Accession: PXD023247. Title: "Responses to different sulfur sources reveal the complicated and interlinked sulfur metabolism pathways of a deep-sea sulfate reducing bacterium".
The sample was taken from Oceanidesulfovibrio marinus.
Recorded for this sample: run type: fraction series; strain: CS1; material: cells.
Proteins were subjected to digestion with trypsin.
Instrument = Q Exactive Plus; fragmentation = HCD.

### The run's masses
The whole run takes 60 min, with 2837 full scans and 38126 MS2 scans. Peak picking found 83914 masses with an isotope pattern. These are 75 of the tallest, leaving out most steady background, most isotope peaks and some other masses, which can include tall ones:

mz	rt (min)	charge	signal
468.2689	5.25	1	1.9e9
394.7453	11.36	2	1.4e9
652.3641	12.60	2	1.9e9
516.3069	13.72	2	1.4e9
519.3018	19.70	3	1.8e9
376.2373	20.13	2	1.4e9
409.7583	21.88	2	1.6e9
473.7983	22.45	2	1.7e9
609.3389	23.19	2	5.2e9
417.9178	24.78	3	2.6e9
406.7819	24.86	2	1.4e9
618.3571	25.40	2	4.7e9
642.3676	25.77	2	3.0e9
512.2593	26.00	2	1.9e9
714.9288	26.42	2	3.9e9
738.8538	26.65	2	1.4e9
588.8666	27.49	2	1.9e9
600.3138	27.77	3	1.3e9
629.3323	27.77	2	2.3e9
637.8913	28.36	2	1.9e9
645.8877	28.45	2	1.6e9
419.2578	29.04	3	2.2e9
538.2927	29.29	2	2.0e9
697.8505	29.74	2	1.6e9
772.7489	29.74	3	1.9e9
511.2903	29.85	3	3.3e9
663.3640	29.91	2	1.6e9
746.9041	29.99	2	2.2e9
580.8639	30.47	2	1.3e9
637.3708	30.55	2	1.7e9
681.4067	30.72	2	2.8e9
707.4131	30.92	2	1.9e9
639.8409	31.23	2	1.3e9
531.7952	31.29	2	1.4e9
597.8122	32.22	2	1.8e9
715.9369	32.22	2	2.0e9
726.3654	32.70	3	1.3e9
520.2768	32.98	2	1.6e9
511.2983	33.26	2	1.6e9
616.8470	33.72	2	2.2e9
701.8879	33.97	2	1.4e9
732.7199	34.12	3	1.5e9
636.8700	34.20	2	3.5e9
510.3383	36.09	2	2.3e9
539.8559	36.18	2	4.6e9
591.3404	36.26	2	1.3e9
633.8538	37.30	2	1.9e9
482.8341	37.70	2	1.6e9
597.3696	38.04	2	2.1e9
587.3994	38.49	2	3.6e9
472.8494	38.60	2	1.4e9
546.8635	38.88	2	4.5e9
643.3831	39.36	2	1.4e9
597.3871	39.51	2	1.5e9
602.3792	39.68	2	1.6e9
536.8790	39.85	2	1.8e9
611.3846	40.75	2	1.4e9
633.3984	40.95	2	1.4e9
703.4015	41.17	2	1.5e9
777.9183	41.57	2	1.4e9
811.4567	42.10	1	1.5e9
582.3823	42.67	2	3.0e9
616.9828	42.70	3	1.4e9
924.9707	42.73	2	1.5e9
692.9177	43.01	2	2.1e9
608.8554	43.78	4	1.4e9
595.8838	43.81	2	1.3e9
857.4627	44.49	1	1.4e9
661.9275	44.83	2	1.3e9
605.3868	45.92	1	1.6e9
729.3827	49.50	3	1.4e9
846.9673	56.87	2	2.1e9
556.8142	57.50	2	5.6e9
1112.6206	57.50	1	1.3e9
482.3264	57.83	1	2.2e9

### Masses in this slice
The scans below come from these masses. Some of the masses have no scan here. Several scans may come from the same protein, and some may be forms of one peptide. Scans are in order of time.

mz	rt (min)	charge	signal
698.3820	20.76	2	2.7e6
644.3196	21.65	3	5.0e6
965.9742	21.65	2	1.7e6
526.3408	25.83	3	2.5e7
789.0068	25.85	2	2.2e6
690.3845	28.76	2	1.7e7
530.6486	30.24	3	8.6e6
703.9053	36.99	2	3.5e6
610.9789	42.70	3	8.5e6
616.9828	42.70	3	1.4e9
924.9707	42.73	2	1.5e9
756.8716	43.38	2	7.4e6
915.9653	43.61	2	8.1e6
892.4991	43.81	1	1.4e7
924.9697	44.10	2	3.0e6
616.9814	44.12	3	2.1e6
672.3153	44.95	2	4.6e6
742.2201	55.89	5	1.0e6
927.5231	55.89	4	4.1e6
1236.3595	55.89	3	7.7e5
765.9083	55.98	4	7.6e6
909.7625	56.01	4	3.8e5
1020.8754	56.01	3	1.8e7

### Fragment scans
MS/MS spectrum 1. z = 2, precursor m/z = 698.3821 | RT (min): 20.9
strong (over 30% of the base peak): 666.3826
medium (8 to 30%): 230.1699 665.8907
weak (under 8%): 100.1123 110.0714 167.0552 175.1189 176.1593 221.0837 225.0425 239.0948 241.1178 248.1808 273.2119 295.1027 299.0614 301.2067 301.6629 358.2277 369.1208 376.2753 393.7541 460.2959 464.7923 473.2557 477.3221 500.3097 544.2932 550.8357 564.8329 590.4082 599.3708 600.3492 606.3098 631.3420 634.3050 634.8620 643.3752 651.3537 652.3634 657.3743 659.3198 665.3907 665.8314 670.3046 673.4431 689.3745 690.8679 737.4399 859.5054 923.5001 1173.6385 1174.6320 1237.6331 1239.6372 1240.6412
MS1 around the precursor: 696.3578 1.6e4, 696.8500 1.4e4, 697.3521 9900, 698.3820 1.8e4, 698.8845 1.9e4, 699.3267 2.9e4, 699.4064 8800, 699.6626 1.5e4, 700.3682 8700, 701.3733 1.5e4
Explained peaks: tag ion = 230.1699 | b1+ = 358.2277 | y1+ = 376.2753 | y2-NH3+ = 460.2959 | b2+ = 473.2557 | y2+ = 477.3221 | b3+ = 544.2932 | y3+ = 590.4082 | b4+ = 659.3198 | prec-CH4SO++ = 666.3826 | y4-CH4SO+ = 673.4431 | prec-H2O++ = 689.3745 | y4+ = 737.4399 | y6-CH4SO+ = 859.5054 | y6+ = 923.5001
Top hit: [TMT6plex]-QN[Deamidated]ADM[Oxidation]LTK[TMT6plex] 90%

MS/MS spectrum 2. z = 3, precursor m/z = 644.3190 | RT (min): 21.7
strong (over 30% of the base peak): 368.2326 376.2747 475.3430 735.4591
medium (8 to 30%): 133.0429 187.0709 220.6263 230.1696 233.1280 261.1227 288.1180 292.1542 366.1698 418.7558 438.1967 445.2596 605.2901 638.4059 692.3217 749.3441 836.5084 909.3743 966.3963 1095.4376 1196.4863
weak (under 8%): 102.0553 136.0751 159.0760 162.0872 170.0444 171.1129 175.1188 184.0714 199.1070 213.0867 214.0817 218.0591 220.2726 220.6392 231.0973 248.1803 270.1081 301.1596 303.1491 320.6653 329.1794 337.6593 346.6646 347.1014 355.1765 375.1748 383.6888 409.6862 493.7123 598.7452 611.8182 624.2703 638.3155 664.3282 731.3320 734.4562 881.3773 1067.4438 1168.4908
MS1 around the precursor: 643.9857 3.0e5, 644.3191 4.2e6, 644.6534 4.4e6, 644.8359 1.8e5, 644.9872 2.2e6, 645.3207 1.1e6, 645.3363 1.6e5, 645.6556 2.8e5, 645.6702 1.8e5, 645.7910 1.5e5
Explained peaks: imm. E = 102.0553 | imm. C(cam) = 133.0429 | imm. Y = 136.0751 | int GE-CO = 159.0760 | int TP-CO = 171.1129 | int GE = 187.0709 | int TP = 199.1070 | int ET-H2O = 213.0867 | int GC[Carbamidomethyl] = 218.0591 | tag ion = 230.1696 | int ET = 231.0973 | int PY-CO = 233.1280 | int PY = 261.1227 | int GET-H2O = 270.1081 | int GET = 288.1180 | int C[Carbamidomethyl]GE = 347.1014 | y4++ = 368.2326 | y1+ = 376.2747 | y5++ = 418.7558 | b3+ = 445.2596 | y2+ = 475.3430 | b4+ = 605.2901 | prec-H2O+++ = 638.3155 | y3+ = 638.4059 | a5+ = 664.3282 | b5+ = 692.3217 | b6-H2O+ = 731.3320 | y4+ = 735.4591 | b6+ = 749.3441 | y5+ = 836.5084 | a7+ = 881.3773 | b7+ = 909.3743 | b8+ = 966.3963 | a9+ = 1067.4438 | b9+ = 1095.4376 | a10+ = 1168.4908 | b10+ = 1196.4863
Top hit: [TMT6plex]-SGAC[Carbamidomethyl]SGC[Carbamidomethyl]GETPYVK[TMT6plex] 99%

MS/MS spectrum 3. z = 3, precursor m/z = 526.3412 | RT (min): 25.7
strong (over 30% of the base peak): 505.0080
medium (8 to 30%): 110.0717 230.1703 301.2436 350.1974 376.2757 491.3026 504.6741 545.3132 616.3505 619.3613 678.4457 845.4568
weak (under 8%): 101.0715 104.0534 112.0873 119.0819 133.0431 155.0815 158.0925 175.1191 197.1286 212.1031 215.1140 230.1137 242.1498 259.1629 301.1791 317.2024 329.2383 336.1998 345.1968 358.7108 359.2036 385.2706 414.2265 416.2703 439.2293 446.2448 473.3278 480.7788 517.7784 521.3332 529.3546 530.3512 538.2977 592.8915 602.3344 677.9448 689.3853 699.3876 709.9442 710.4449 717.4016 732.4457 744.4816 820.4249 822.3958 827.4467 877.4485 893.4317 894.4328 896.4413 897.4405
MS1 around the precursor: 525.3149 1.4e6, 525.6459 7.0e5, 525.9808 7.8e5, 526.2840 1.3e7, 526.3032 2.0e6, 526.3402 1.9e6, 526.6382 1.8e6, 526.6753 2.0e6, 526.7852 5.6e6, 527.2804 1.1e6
Explained peaks: imm. M = 104.0534 | tag ion = 230.1703 | a1+ = 301.2436 | b1+ = 329.2383 | y1+ = 376.2757 | prec-CH4SO+++ = 505.0080 | y5+ = 744.4816
Top hit: [TMT6plex]-VM[Oxidation]K[TMT6plex]PALSK[TMT6plex] 90%
Probable co-eluting peptide: [TMT6plex]-DTVATQLQDK[TMT6plex], charge 3, m/z 526.30; its peaks: b2+ = 446.2448 | y2+ = 491.3026 | b3+ = 545.3132 | b4+ = 616.3505 | y3+ = 619.3613 | b5+ = 717.4016 | y4+ = 732.4457 | b6+ = 845.4568

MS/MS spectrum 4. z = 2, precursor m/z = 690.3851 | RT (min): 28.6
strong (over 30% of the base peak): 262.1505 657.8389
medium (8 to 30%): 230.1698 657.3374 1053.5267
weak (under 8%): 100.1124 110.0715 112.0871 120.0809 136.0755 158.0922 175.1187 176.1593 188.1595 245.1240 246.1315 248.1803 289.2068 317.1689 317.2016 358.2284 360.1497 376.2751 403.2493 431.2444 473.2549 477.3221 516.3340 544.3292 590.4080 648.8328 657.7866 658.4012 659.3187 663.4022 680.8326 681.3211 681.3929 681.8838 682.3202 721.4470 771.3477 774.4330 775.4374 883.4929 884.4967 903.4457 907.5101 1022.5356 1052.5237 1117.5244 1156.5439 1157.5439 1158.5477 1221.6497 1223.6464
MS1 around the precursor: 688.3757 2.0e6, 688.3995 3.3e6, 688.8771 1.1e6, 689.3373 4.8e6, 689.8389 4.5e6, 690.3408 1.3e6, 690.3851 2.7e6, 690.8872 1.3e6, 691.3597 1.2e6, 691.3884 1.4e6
Relative to scan 1, the neutral mass is about 15.99 Da lighter. Recurring here: scan 1's b1+, b2+, b4+, y1+, y2+ and y3+. Shifted by that mass: that scan's y4+ to 721.4470, y6+ to 907.5101.
Explained peaks: tag ion = 230.1698 | b1+ = 358.2284 | y1+ = 376.2751 | b2+ = 473.2549 | y2+ = 477.3221 | y3+ = 590.4080 | b4+ = 659.3187 | y4+ = 721.4470 | b6+ = 903.4457 | y6+ = 907.5101 | y7+ = 1022.5356
Top hit: [TMT6plex]-QN[Deamidated]ADMLTK[TMT6plex] 85% or none of these 15%

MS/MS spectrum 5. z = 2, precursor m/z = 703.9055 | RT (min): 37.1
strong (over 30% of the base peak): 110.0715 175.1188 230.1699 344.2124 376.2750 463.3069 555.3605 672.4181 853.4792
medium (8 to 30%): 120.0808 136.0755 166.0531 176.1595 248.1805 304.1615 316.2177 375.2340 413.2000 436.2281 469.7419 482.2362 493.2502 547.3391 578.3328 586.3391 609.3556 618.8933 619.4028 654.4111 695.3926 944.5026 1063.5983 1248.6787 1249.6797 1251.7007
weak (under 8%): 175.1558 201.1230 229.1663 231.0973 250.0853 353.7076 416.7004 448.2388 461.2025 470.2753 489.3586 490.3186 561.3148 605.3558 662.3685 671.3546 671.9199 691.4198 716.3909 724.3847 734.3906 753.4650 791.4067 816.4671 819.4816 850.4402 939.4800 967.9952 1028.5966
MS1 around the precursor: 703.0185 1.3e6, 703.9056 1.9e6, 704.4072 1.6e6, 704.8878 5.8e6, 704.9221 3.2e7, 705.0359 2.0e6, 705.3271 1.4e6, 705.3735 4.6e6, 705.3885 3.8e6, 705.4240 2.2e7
Explained peaks: imm. F = 120.0808 | tag ion = 230.1699 | a1+ = 316.2177 | b1+ = 344.2124 | y1+ = 376.2750 | y2+ = 463.3069 | y3+ = 578.3328 | y4+ = 691.4198 | prec-NH3++ = 695.3926 | b4+ = 716.3909 | y5+ = 819.4816 | b6+ = 944.5026 | y7+ = 1063.5983
Top hit: [TMT6plex]-NPFQLDSK[TMT6plex] 99%

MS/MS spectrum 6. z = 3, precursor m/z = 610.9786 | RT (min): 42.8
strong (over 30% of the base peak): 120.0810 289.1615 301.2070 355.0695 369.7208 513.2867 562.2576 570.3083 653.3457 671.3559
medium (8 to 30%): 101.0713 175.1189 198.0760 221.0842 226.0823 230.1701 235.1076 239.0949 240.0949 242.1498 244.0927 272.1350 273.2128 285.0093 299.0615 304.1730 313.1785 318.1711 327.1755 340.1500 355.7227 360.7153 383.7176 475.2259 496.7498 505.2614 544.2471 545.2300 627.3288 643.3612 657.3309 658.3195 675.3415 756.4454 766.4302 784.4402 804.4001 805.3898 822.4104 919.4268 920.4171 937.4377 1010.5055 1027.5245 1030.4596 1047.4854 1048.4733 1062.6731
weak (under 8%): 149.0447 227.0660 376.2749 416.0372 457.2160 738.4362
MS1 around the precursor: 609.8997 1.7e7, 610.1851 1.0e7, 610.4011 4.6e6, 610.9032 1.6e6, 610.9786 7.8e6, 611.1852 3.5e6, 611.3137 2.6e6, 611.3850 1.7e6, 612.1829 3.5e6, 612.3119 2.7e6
Explained peaks: none made
Top hit: no reliable match

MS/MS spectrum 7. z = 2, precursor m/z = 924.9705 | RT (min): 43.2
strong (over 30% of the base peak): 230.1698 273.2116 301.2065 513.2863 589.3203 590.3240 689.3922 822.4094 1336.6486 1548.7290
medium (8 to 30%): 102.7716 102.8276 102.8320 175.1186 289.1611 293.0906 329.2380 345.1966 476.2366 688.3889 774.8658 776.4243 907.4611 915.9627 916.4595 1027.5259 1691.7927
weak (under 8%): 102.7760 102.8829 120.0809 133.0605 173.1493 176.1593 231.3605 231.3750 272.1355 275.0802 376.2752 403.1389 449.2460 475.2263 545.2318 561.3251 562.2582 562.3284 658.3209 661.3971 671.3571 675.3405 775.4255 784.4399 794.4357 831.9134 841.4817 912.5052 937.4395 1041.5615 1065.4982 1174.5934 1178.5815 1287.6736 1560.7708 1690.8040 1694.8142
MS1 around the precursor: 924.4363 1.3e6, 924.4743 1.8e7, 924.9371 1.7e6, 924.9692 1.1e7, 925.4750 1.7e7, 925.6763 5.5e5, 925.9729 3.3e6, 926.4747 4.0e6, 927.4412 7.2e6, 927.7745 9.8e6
Explained peaks: imm. F = 120.0809 | y1+ = 175.1186 | tag ion = 230.1698 | y2-NH3+ = 272.1355 | a1+ = 273.2116 | y2+ = 289.1611 | b1+ = 301.2065 | y4+ = 475.2263 | b3+ = 513.2863 | y5-NH3+ = 545.2318 | y5+ = 562.2582 | y6-NH3+ = 658.3209 | b5+ = 671.3571 | y6+ = 675.3405 | y14++ = 774.8658 | b6+ = 784.4399 | y7+ = 822.4094 | b7+ = 912.5052 | prec-H2O++ = 915.9627 | prec-NH3++ = 916.4595 | y8+ = 937.4395 | b8+ = 1027.5259 | y9+ = 1065.4982 | b9+ = 1174.5934 | y10+ = 1178.5815 | b10+ = 1287.6736 | y12+ = 1336.6486 | y14+ = 1548.7290 | b13+ = 1560.7708
Top hit: [TMT6plex]-APDGTLQDFLSGENR 99%

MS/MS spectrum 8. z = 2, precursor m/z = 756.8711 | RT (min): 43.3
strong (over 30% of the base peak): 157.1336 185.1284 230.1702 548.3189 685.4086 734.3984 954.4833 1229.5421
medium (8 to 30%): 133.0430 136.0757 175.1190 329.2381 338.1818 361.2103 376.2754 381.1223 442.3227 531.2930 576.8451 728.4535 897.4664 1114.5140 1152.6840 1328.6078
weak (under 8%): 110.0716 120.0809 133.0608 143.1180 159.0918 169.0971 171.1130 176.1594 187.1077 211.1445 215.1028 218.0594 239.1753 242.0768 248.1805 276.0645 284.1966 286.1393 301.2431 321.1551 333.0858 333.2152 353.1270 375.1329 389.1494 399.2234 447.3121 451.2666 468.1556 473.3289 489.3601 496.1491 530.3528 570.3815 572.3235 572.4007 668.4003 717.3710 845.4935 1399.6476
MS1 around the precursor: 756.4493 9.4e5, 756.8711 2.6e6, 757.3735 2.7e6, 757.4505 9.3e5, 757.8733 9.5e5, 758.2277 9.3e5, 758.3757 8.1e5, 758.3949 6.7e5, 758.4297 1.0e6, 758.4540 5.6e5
Explained peaks: imm. C(cam) = 133.0430 | imm. Y = 136.0757 | int AV-CO = 143.1180 | a2+ = 157.1336 | imm. W = 159.0918 | int AV = 171.1130 | y1+ = 175.1190 | b2+ = 185.1284 | int VD-CO = 187.1077 | int PL = 211.1445 | int VD = 215.1028 | int C[Carbamidomethyl]G = 218.0594 | int DC[Carbamidomethyl] = 276.0645 | b3+ = 284.1966 | int AVD = 286.1393 | y2-NH3+ = 321.1551 | int DC[Carbamidomethyl]G = 333.0858 | y2+ = 338.1818 | int VDC[Carbamidomethyl] = 375.1329 | int C[Carbamidomethyl]GY = 381.1223 | b4+ = 399.2234 | y3+ = 451.2666 | int DC[Carbamidomethyl]GY = 496.1491 | y4-NH3+ = 531.2930 | y4+ = 548.3189 | y5-NH3+ = 717.3710 | y5+ = 734.3984 | y6+ = 897.4664 | y7+ = 954.4833 | y8+ = 1114.5140 | y9+ = 1229.5421 | y10+ = 1328.6078 | y11+ = 1399.6476
Top hit: LAVDC[Carbamidomethyl]GYWPLYR 99%

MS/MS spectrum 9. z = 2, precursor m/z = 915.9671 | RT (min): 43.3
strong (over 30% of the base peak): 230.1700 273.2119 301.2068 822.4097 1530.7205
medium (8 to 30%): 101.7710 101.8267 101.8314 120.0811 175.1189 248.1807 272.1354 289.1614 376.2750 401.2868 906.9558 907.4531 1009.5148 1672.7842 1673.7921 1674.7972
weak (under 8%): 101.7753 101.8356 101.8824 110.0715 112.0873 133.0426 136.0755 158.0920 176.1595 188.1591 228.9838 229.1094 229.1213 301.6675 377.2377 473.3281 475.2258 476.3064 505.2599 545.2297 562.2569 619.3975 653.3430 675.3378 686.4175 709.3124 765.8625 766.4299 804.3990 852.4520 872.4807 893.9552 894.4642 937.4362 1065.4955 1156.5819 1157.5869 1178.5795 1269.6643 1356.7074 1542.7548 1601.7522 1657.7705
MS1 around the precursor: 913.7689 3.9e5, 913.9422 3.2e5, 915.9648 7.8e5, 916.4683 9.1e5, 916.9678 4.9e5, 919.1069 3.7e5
Explained peaks: imm. R-NH3 = 112.0873 | imm. F = 120.0811 | y1-NH3+ = 158.0920 | y1+ = 175.1189 | tag ion = 230.1700 | y2-NH3+ = 272.1354 | a1+ = 273.2119 | y2+ = 289.1614 | b1+ = 301.2068 | y4+ = 475.2258 | y5-NH3+ = 545.2297 | y5+ = 562.2569 | b5+ = 653.3430 | y6+ = 675.3378 | y14++ = 765.8625 | b6+ = 766.4299 | y7-H2O+ = 804.3990 | y7+ = 822.4097 | prec-H2O++ = 906.9558 | prec-NH3++ = 907.4531 | y8+ = 937.4362 | b8+ = 1009.5148 | y9+ = 1065.4955 | b9+ = 1156.5819 | b9+ isotope = 1157.5869 | y10+ = 1178.5795 | b10+ = 1269.6643 | b11+ = 1356.7074 | y14+ = 1530.7205 | b13+ = 1542.7548
Top hit: [TMT6plex]-APDGT[Dehydrated]LQDFLSGENR 45% or [TMT6plex]-APD[Dehydrated]GTLQDFLSGENR 40%
Too few site-determining ions to place the modification firmly.

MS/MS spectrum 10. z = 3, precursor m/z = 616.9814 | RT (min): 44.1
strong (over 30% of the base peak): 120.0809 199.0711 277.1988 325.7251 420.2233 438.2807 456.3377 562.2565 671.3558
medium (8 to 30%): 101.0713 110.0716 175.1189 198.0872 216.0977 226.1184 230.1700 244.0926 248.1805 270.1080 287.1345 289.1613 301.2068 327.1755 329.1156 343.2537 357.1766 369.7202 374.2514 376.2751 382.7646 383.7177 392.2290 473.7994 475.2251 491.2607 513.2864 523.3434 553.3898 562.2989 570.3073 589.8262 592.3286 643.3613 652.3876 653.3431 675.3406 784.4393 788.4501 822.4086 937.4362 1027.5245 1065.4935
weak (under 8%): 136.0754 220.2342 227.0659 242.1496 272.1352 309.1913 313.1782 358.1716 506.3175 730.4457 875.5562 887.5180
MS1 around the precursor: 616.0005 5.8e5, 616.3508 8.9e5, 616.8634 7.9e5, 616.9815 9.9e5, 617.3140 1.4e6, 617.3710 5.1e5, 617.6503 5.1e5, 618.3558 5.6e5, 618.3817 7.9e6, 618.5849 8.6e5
Same neutral mass as scan 7, in a different charge state. The peaks in common include that scan's y1+, y2+, y4+, y5+, y6+, y7+, y8+ and y9+.
Explained peaks: imm. Q = 101.0713 | imm. F = 120.0809 | y1+ = 175.1189 | tag ion = 230.1700 | int PDG = 270.1080 | y2-NH3+ = 272.1352 | y2+ = 289.1613 | b1+ = 301.2068 | int LQD = 357.1766 | y4+ = 475.2251 | b3+ = 513.2864 | y5+ = 562.2565 | b4+ = 570.3073 | a5+ = 643.3613 | b5-H2O+ = 653.3431 | b5+ = 671.3558 | y6+ = 675.3406 | b6+ = 784.4393 | y7+ = 822.4086 | y8+ = 937.4362 | b8+ = 1027.5245 | y9+ = 1065.4935
Top hit: [TMT6plex]-APDGTLQDFLSGENR 99%

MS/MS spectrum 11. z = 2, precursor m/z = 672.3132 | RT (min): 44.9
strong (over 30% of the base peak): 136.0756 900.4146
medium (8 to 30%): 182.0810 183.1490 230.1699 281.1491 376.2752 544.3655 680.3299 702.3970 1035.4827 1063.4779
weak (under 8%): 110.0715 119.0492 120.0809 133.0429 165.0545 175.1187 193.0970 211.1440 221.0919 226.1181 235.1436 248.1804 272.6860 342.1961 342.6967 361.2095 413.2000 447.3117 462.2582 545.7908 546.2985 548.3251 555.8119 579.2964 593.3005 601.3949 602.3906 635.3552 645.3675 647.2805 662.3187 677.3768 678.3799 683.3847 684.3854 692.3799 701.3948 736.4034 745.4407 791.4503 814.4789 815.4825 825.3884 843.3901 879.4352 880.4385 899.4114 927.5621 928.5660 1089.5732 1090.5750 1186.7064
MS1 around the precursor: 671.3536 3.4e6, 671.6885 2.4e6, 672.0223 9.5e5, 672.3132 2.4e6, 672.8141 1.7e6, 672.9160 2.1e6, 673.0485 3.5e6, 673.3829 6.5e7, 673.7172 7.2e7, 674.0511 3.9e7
Explained peaks: imm. Y = 136.0756 | y1+ = 182.0810 | int YG-CO = 193.0970 | int YG = 221.0919 | tag ion = 230.1699 | y2+ = 281.1491 | b1+ = 361.2095 | b2+ = 462.2582 | b3+ = 593.3005 | b4-H2O+ = 662.3187 | b4+ = 680.3299 | b5-H2O+ = 825.3884 | b5+ = 843.3901 | b6+ = 900.4146 | a7+ = 1035.4827 | b7+ = 1063.4779
Top hit: [TMT6plex]-MTMSYGYVY 99%

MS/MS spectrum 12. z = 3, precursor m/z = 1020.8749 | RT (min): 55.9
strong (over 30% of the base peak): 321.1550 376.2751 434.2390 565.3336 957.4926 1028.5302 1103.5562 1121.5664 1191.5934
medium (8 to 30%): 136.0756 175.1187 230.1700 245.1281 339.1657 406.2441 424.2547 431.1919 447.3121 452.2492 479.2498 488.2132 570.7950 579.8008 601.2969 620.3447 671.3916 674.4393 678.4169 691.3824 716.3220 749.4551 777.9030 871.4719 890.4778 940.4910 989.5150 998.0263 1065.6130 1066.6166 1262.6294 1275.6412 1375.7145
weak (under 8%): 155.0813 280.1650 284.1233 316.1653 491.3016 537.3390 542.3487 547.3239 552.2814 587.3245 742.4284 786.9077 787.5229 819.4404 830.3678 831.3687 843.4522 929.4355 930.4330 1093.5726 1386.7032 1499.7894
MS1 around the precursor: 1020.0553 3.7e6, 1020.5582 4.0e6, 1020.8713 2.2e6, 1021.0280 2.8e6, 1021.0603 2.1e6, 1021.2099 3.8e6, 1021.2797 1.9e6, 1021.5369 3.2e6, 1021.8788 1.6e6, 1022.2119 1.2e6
Explained peaks: imm. Y = 136.0756 | int PG = 155.0813 | y1+ = 175.1187 | tag ion = 230.1700 | int PGPS = 339.1657 | int PGPSL = 452.2492 | y8++ = 479.2498 | b3+ = 542.3487 | int PGPSLI = 565.3336 | y5+ = 587.3245 | b4+ = 671.3916 | b5+ = 742.4284 | b6+ = 871.4719 | b7-H2O+ = 940.4910 | y8+ = 957.4926 | y9+ = 1028.5302 | a8+ = 1093.5726 | b8-H2O+ = 1103.5562 | b8+ = 1121.5664 | y10+ = 1191.5934 | y11+ = 1262.6294 | b10+ = 1275.6412 | y12+ = 1375.7145
Top hit: [TMT6plex]-AIQEAESYPGPSLIIAYAPC[Carbamidomethyl]INQGIR 99%
Probable co-eluting peptide: [TMT6plex]-AQIENTGNTLDLPEGPATWVPASDEAGLLAQAEDK[TMT6plex], charge 4, m/z 1020.78; its peaks: y1+ = 376.2751 | y2+ = 491.3016 | y3+ = 620.3447 | y4+ = 691.3824 | y5+ = 819.4404 | y6+ = 890.4778 | b11+ = 1386.7032 | b12+ = 1499.7894

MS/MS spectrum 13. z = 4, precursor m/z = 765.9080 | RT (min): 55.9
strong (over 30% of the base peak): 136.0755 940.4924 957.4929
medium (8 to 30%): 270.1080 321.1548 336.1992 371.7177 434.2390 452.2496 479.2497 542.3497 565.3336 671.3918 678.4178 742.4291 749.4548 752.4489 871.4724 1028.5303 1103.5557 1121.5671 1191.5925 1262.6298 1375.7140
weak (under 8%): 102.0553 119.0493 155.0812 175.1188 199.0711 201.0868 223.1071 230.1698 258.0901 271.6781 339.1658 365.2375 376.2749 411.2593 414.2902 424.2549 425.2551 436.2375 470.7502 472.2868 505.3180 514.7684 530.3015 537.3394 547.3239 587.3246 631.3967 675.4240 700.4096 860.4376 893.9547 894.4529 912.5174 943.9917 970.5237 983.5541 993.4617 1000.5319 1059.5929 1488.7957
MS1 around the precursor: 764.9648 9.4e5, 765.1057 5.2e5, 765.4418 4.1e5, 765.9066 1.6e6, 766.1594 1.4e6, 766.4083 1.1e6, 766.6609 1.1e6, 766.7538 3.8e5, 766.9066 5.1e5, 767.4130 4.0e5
The same neutral mass as scan 12, in a different charge state and at about the same time. Shared peaks include scan 12's y1+, y5+, y8+, y8++, y9+, y10+, y11+ and y12+.
Explained peaks: imm. E = 102.0553 | imm. Y = 136.0755 | int PG = 155.0812 | y1+ = 175.1188 | int EA = 201.0868 | tag ion = 230.1698 | int PC[Carbamidomethyl] = 258.0901 | int PGPS = 339.1658 | int PSLI = 411.2593 | b2+ = 414.2902 | int PGPSL = 452.2496 | y8++ = 479.2497 | y9++ = 514.7684 | b3+ = 542.3497 | int PGPSLI = 565.3336 | y5+ = 587.3246 | b4+ = 671.3918 | y6+ = 700.4096 | b5+ = 742.4291 | y7+ = 860.4376 | b6+ = 871.4724 | b7-H2O+ = 940.4924 | y8+ = 957.4929 | y18++ = 970.5237 | y9+ = 1028.5303 | b8-H2O+ = 1103.5557 | b8+ = 1121.5671 | y10+ = 1191.5925 | y11+ = 1262.6298 | y12+ = 1375.7140 | y13+ = 1488.7957
Top hit: [TMT6plex]-AIQEAESYPGPSLIIAYAPC[Carbamidomethyl]INQGIR 99%

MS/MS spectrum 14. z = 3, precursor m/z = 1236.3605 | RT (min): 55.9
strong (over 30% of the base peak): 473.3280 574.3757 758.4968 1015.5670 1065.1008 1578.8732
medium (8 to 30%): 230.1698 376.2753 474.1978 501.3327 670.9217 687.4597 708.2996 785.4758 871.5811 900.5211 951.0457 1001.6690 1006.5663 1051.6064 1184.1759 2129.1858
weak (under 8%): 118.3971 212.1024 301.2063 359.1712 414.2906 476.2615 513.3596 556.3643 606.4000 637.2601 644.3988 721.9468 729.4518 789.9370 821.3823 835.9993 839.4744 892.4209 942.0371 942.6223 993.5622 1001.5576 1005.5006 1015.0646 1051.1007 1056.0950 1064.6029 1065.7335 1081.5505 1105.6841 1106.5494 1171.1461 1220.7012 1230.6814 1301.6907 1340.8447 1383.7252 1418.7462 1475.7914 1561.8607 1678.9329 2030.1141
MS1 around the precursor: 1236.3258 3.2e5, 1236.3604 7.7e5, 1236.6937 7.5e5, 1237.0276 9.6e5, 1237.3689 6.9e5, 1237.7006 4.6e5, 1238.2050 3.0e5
Explained peaks: int PN = 212.1024 | tag ion = 230.1698 | b1+ = 301.2063 | int PNF = 359.1712 | y1+ = 376.2753 | b2+ = 414.2906 | y2+ = 473.3280 | int PNFD = 474.1978 | b5++ = 501.3327 | b3+ = 513.3596 | y3-H2O+ = 556.3643 | y3+ = 574.3757 | b7++ = 606.4000 | int PNFDY = 637.2601 | b4+ = 644.3988 | b8++ = 670.9217 | y4+ = 687.4597 | int PNFDYA = 708.2996 | y5+ = 758.4968 | b10++ = 785.4758 | y12++ = 789.9370 | b11++ = 835.9993 | y13++ = 839.4744 | y6+ = 871.5811 | b12++ = 900.5211 | b13-H2O++ = 942.0371 | y7+ = 942.6223 | b13++ = 951.0457 | b14-H2O++ = 1006.5663 | b14++ = 1015.5670 | b15-H2O++ = 1056.0950 | b15++ = 1065.1008 | y8+ = 1105.6841 | y9+ = 1220.7012 | prec-NH3+++ = 1230.6814 | b19++ = 1301.6907 | b8+ = 1340.8447 | b21++ = 1418.7462 | y12+ = 1578.8732 | b14+ = 2030.1141 | b15+ = 2129.1858
Top hit: [TMT6plex]-ALVMK[TMT6plex]PIETQTETEVPNFDYAIALTPK[TMT6plex] 99%

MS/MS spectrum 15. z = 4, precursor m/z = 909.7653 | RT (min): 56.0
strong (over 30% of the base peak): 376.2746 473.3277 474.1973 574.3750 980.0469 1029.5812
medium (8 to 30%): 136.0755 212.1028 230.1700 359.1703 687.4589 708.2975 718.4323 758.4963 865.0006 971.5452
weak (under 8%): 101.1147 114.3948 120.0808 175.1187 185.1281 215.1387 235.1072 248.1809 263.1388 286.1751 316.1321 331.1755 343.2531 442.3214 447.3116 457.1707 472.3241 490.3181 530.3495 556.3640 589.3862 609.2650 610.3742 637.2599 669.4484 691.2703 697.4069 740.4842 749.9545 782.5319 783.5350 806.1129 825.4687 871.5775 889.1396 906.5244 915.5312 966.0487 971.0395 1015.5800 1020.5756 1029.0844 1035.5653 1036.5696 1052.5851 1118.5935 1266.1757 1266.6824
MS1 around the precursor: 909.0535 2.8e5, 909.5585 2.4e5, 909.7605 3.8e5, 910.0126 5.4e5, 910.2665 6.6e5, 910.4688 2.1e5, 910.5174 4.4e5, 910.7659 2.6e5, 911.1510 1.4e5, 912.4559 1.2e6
Against scan 14, this peptide measures about 71.03 Da lighter. Recurring here: that scan's y1+, y2+, y3+, y4+, y5+ and y6+. Moved by the same mass, divided by the ion's charge: scan 14's b3+ to 442.3214 (b2+ here), b10++ to 749.9545 (b9++ here), b12++ to 865.0006 (b11++ here), b13++ to 915.5312 (b12++ here), b14++ to 980.0469 (b13++ here).
Explained peaks: imm. F = 120.0808 | imm. Y = 136.0755 | int AI = 185.1281 | int PN = 212.1028 | int LT = 215.1387 | tag ion = 230.1700 | int YA = 235.1072 | int ALT = 286.1751 | b1+ = 343.2531 | int PNF = 359.1703 | y1+ = 376.2746 | b2+ = 442.3214 | y2+ = 473.3277 | int PNFD = 474.1973 | y3-H2O+ = 556.3640 | y3+ = 574.3750 | int PNFDY = 637.2599 | y4-H2O+ = 669.4484 | y4+ = 687.4589 | int PNFDYA = 708.2975 | y5-H2O+ = 740.4842 | b9++ = 749.9545 | y5+ = 758.4963 | b11++ = 865.0006 | y6+ = 871.5775 | b12-H2O++ = 906.5244 | b12++ = 915.5312 | b13-H2O++ = 971.0395 | b13-H2O++ isotope = 971.5452 | b13++ = 980.0469 | b14-H2O++ = 1020.5756 | b14++ = 1029.5812 | b18++ = 1266.1757 | b18++ isotope = 1266.6824
Top hit: [TMT6plex]-LVMK[TMT6plex]PIETQTETEVPNFDYAIALTPK[TMT6plex] 99%

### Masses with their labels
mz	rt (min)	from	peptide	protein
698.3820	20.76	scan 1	[TMT6plex]-QN[Deamidated]ADM[Oxidation]LTK[TMT6plex]	nifJ
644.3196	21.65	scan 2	[TMT6plex]-SGAC[Carbamidomethyl]SGC[Carbamidomethyl]GETPYVK[TMT6plex]	nifJ
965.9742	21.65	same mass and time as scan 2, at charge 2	[TMT6plex]-SGAC[Carbamidomethyl]SGC[Carbamidomethyl]GETPYVK[TMT6plex]	nifJ
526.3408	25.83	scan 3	[TMT6plex]-VM[Oxidation]K[TMT6plex]PALSK[TMT6plex]	nifJ
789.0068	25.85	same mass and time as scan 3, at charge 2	[TMT6plex]-VM[Oxidation]K[TMT6plex]PALSK[TMT6plex]	nifJ
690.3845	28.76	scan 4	[TMT6plex]-QN[Deamidated]ADMLTK[TMT6plex]	nifJ
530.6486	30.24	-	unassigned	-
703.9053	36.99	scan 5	[TMT6plex]-NPFQLDSK[TMT6plex]	nifJ
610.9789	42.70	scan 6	unassigned	-
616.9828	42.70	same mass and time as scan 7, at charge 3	[TMT6plex]-APDGTLQDFLSGENR	nifJ
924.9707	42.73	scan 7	[TMT6plex]-APDGTLQDFLSGENR	nifJ
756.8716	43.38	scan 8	LAVDC[Carbamidomethyl]GYWPLYR	nifJ
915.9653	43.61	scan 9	[TMT6plex]-APDGT[Dehydrated]LQDFLSGENR (site uncertain)	nifJ
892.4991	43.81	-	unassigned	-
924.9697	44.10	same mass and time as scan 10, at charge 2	[TMT6plex]-APDGTLQDFLSGENR	nifJ
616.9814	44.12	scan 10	[TMT6plex]-APDGTLQDFLSGENR	nifJ
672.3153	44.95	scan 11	[TMT6plex]-MTMSYGYVY	nifJ
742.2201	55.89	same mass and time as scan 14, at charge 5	[TMT6plex]-ALVMK[TMT6plex]PIETQTETEVPNFDYAIALTPK[TMT6plex]	nifJ
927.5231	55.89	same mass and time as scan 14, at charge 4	[TMT6plex]-ALVMK[TMT6plex]PIETQTETEVPNFDYAIALTPK[TMT6plex]	nifJ
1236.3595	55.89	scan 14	[TMT6plex]-ALVMK[TMT6plex]PIETQTETEVPNFDYAIALTPK[TMT6plex]	nifJ
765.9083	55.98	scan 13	[TMT6plex]-AIQEAESYPGPSLIIAYAPC[Carbamidomethyl]INQGIR	nifJ
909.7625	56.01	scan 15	[TMT6plex]-LVMK[TMT6plex]PIETQTETEVPNFDYAIALTPK[TMT6plex]	nifJ
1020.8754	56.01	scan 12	[TMT6plex]-AIQEAESYPGPSLIIAYAPC[Carbamidomethyl]INQGIR	nifJ

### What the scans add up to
- Scans 1, 2, 3, 4, 5, 7, 8, 9, 10, 11, 12, 13, 14 and 15: 10 peptides of Pyruvate:ferredoxin oxidoreductase (nifJ, A0ABX6NC80). These scans cover residues 758-784, 806-819, 907-914, 951-958, 1032-1040, 1056-1081, 1093-1104 and 1115-1137 of its 1219 residues.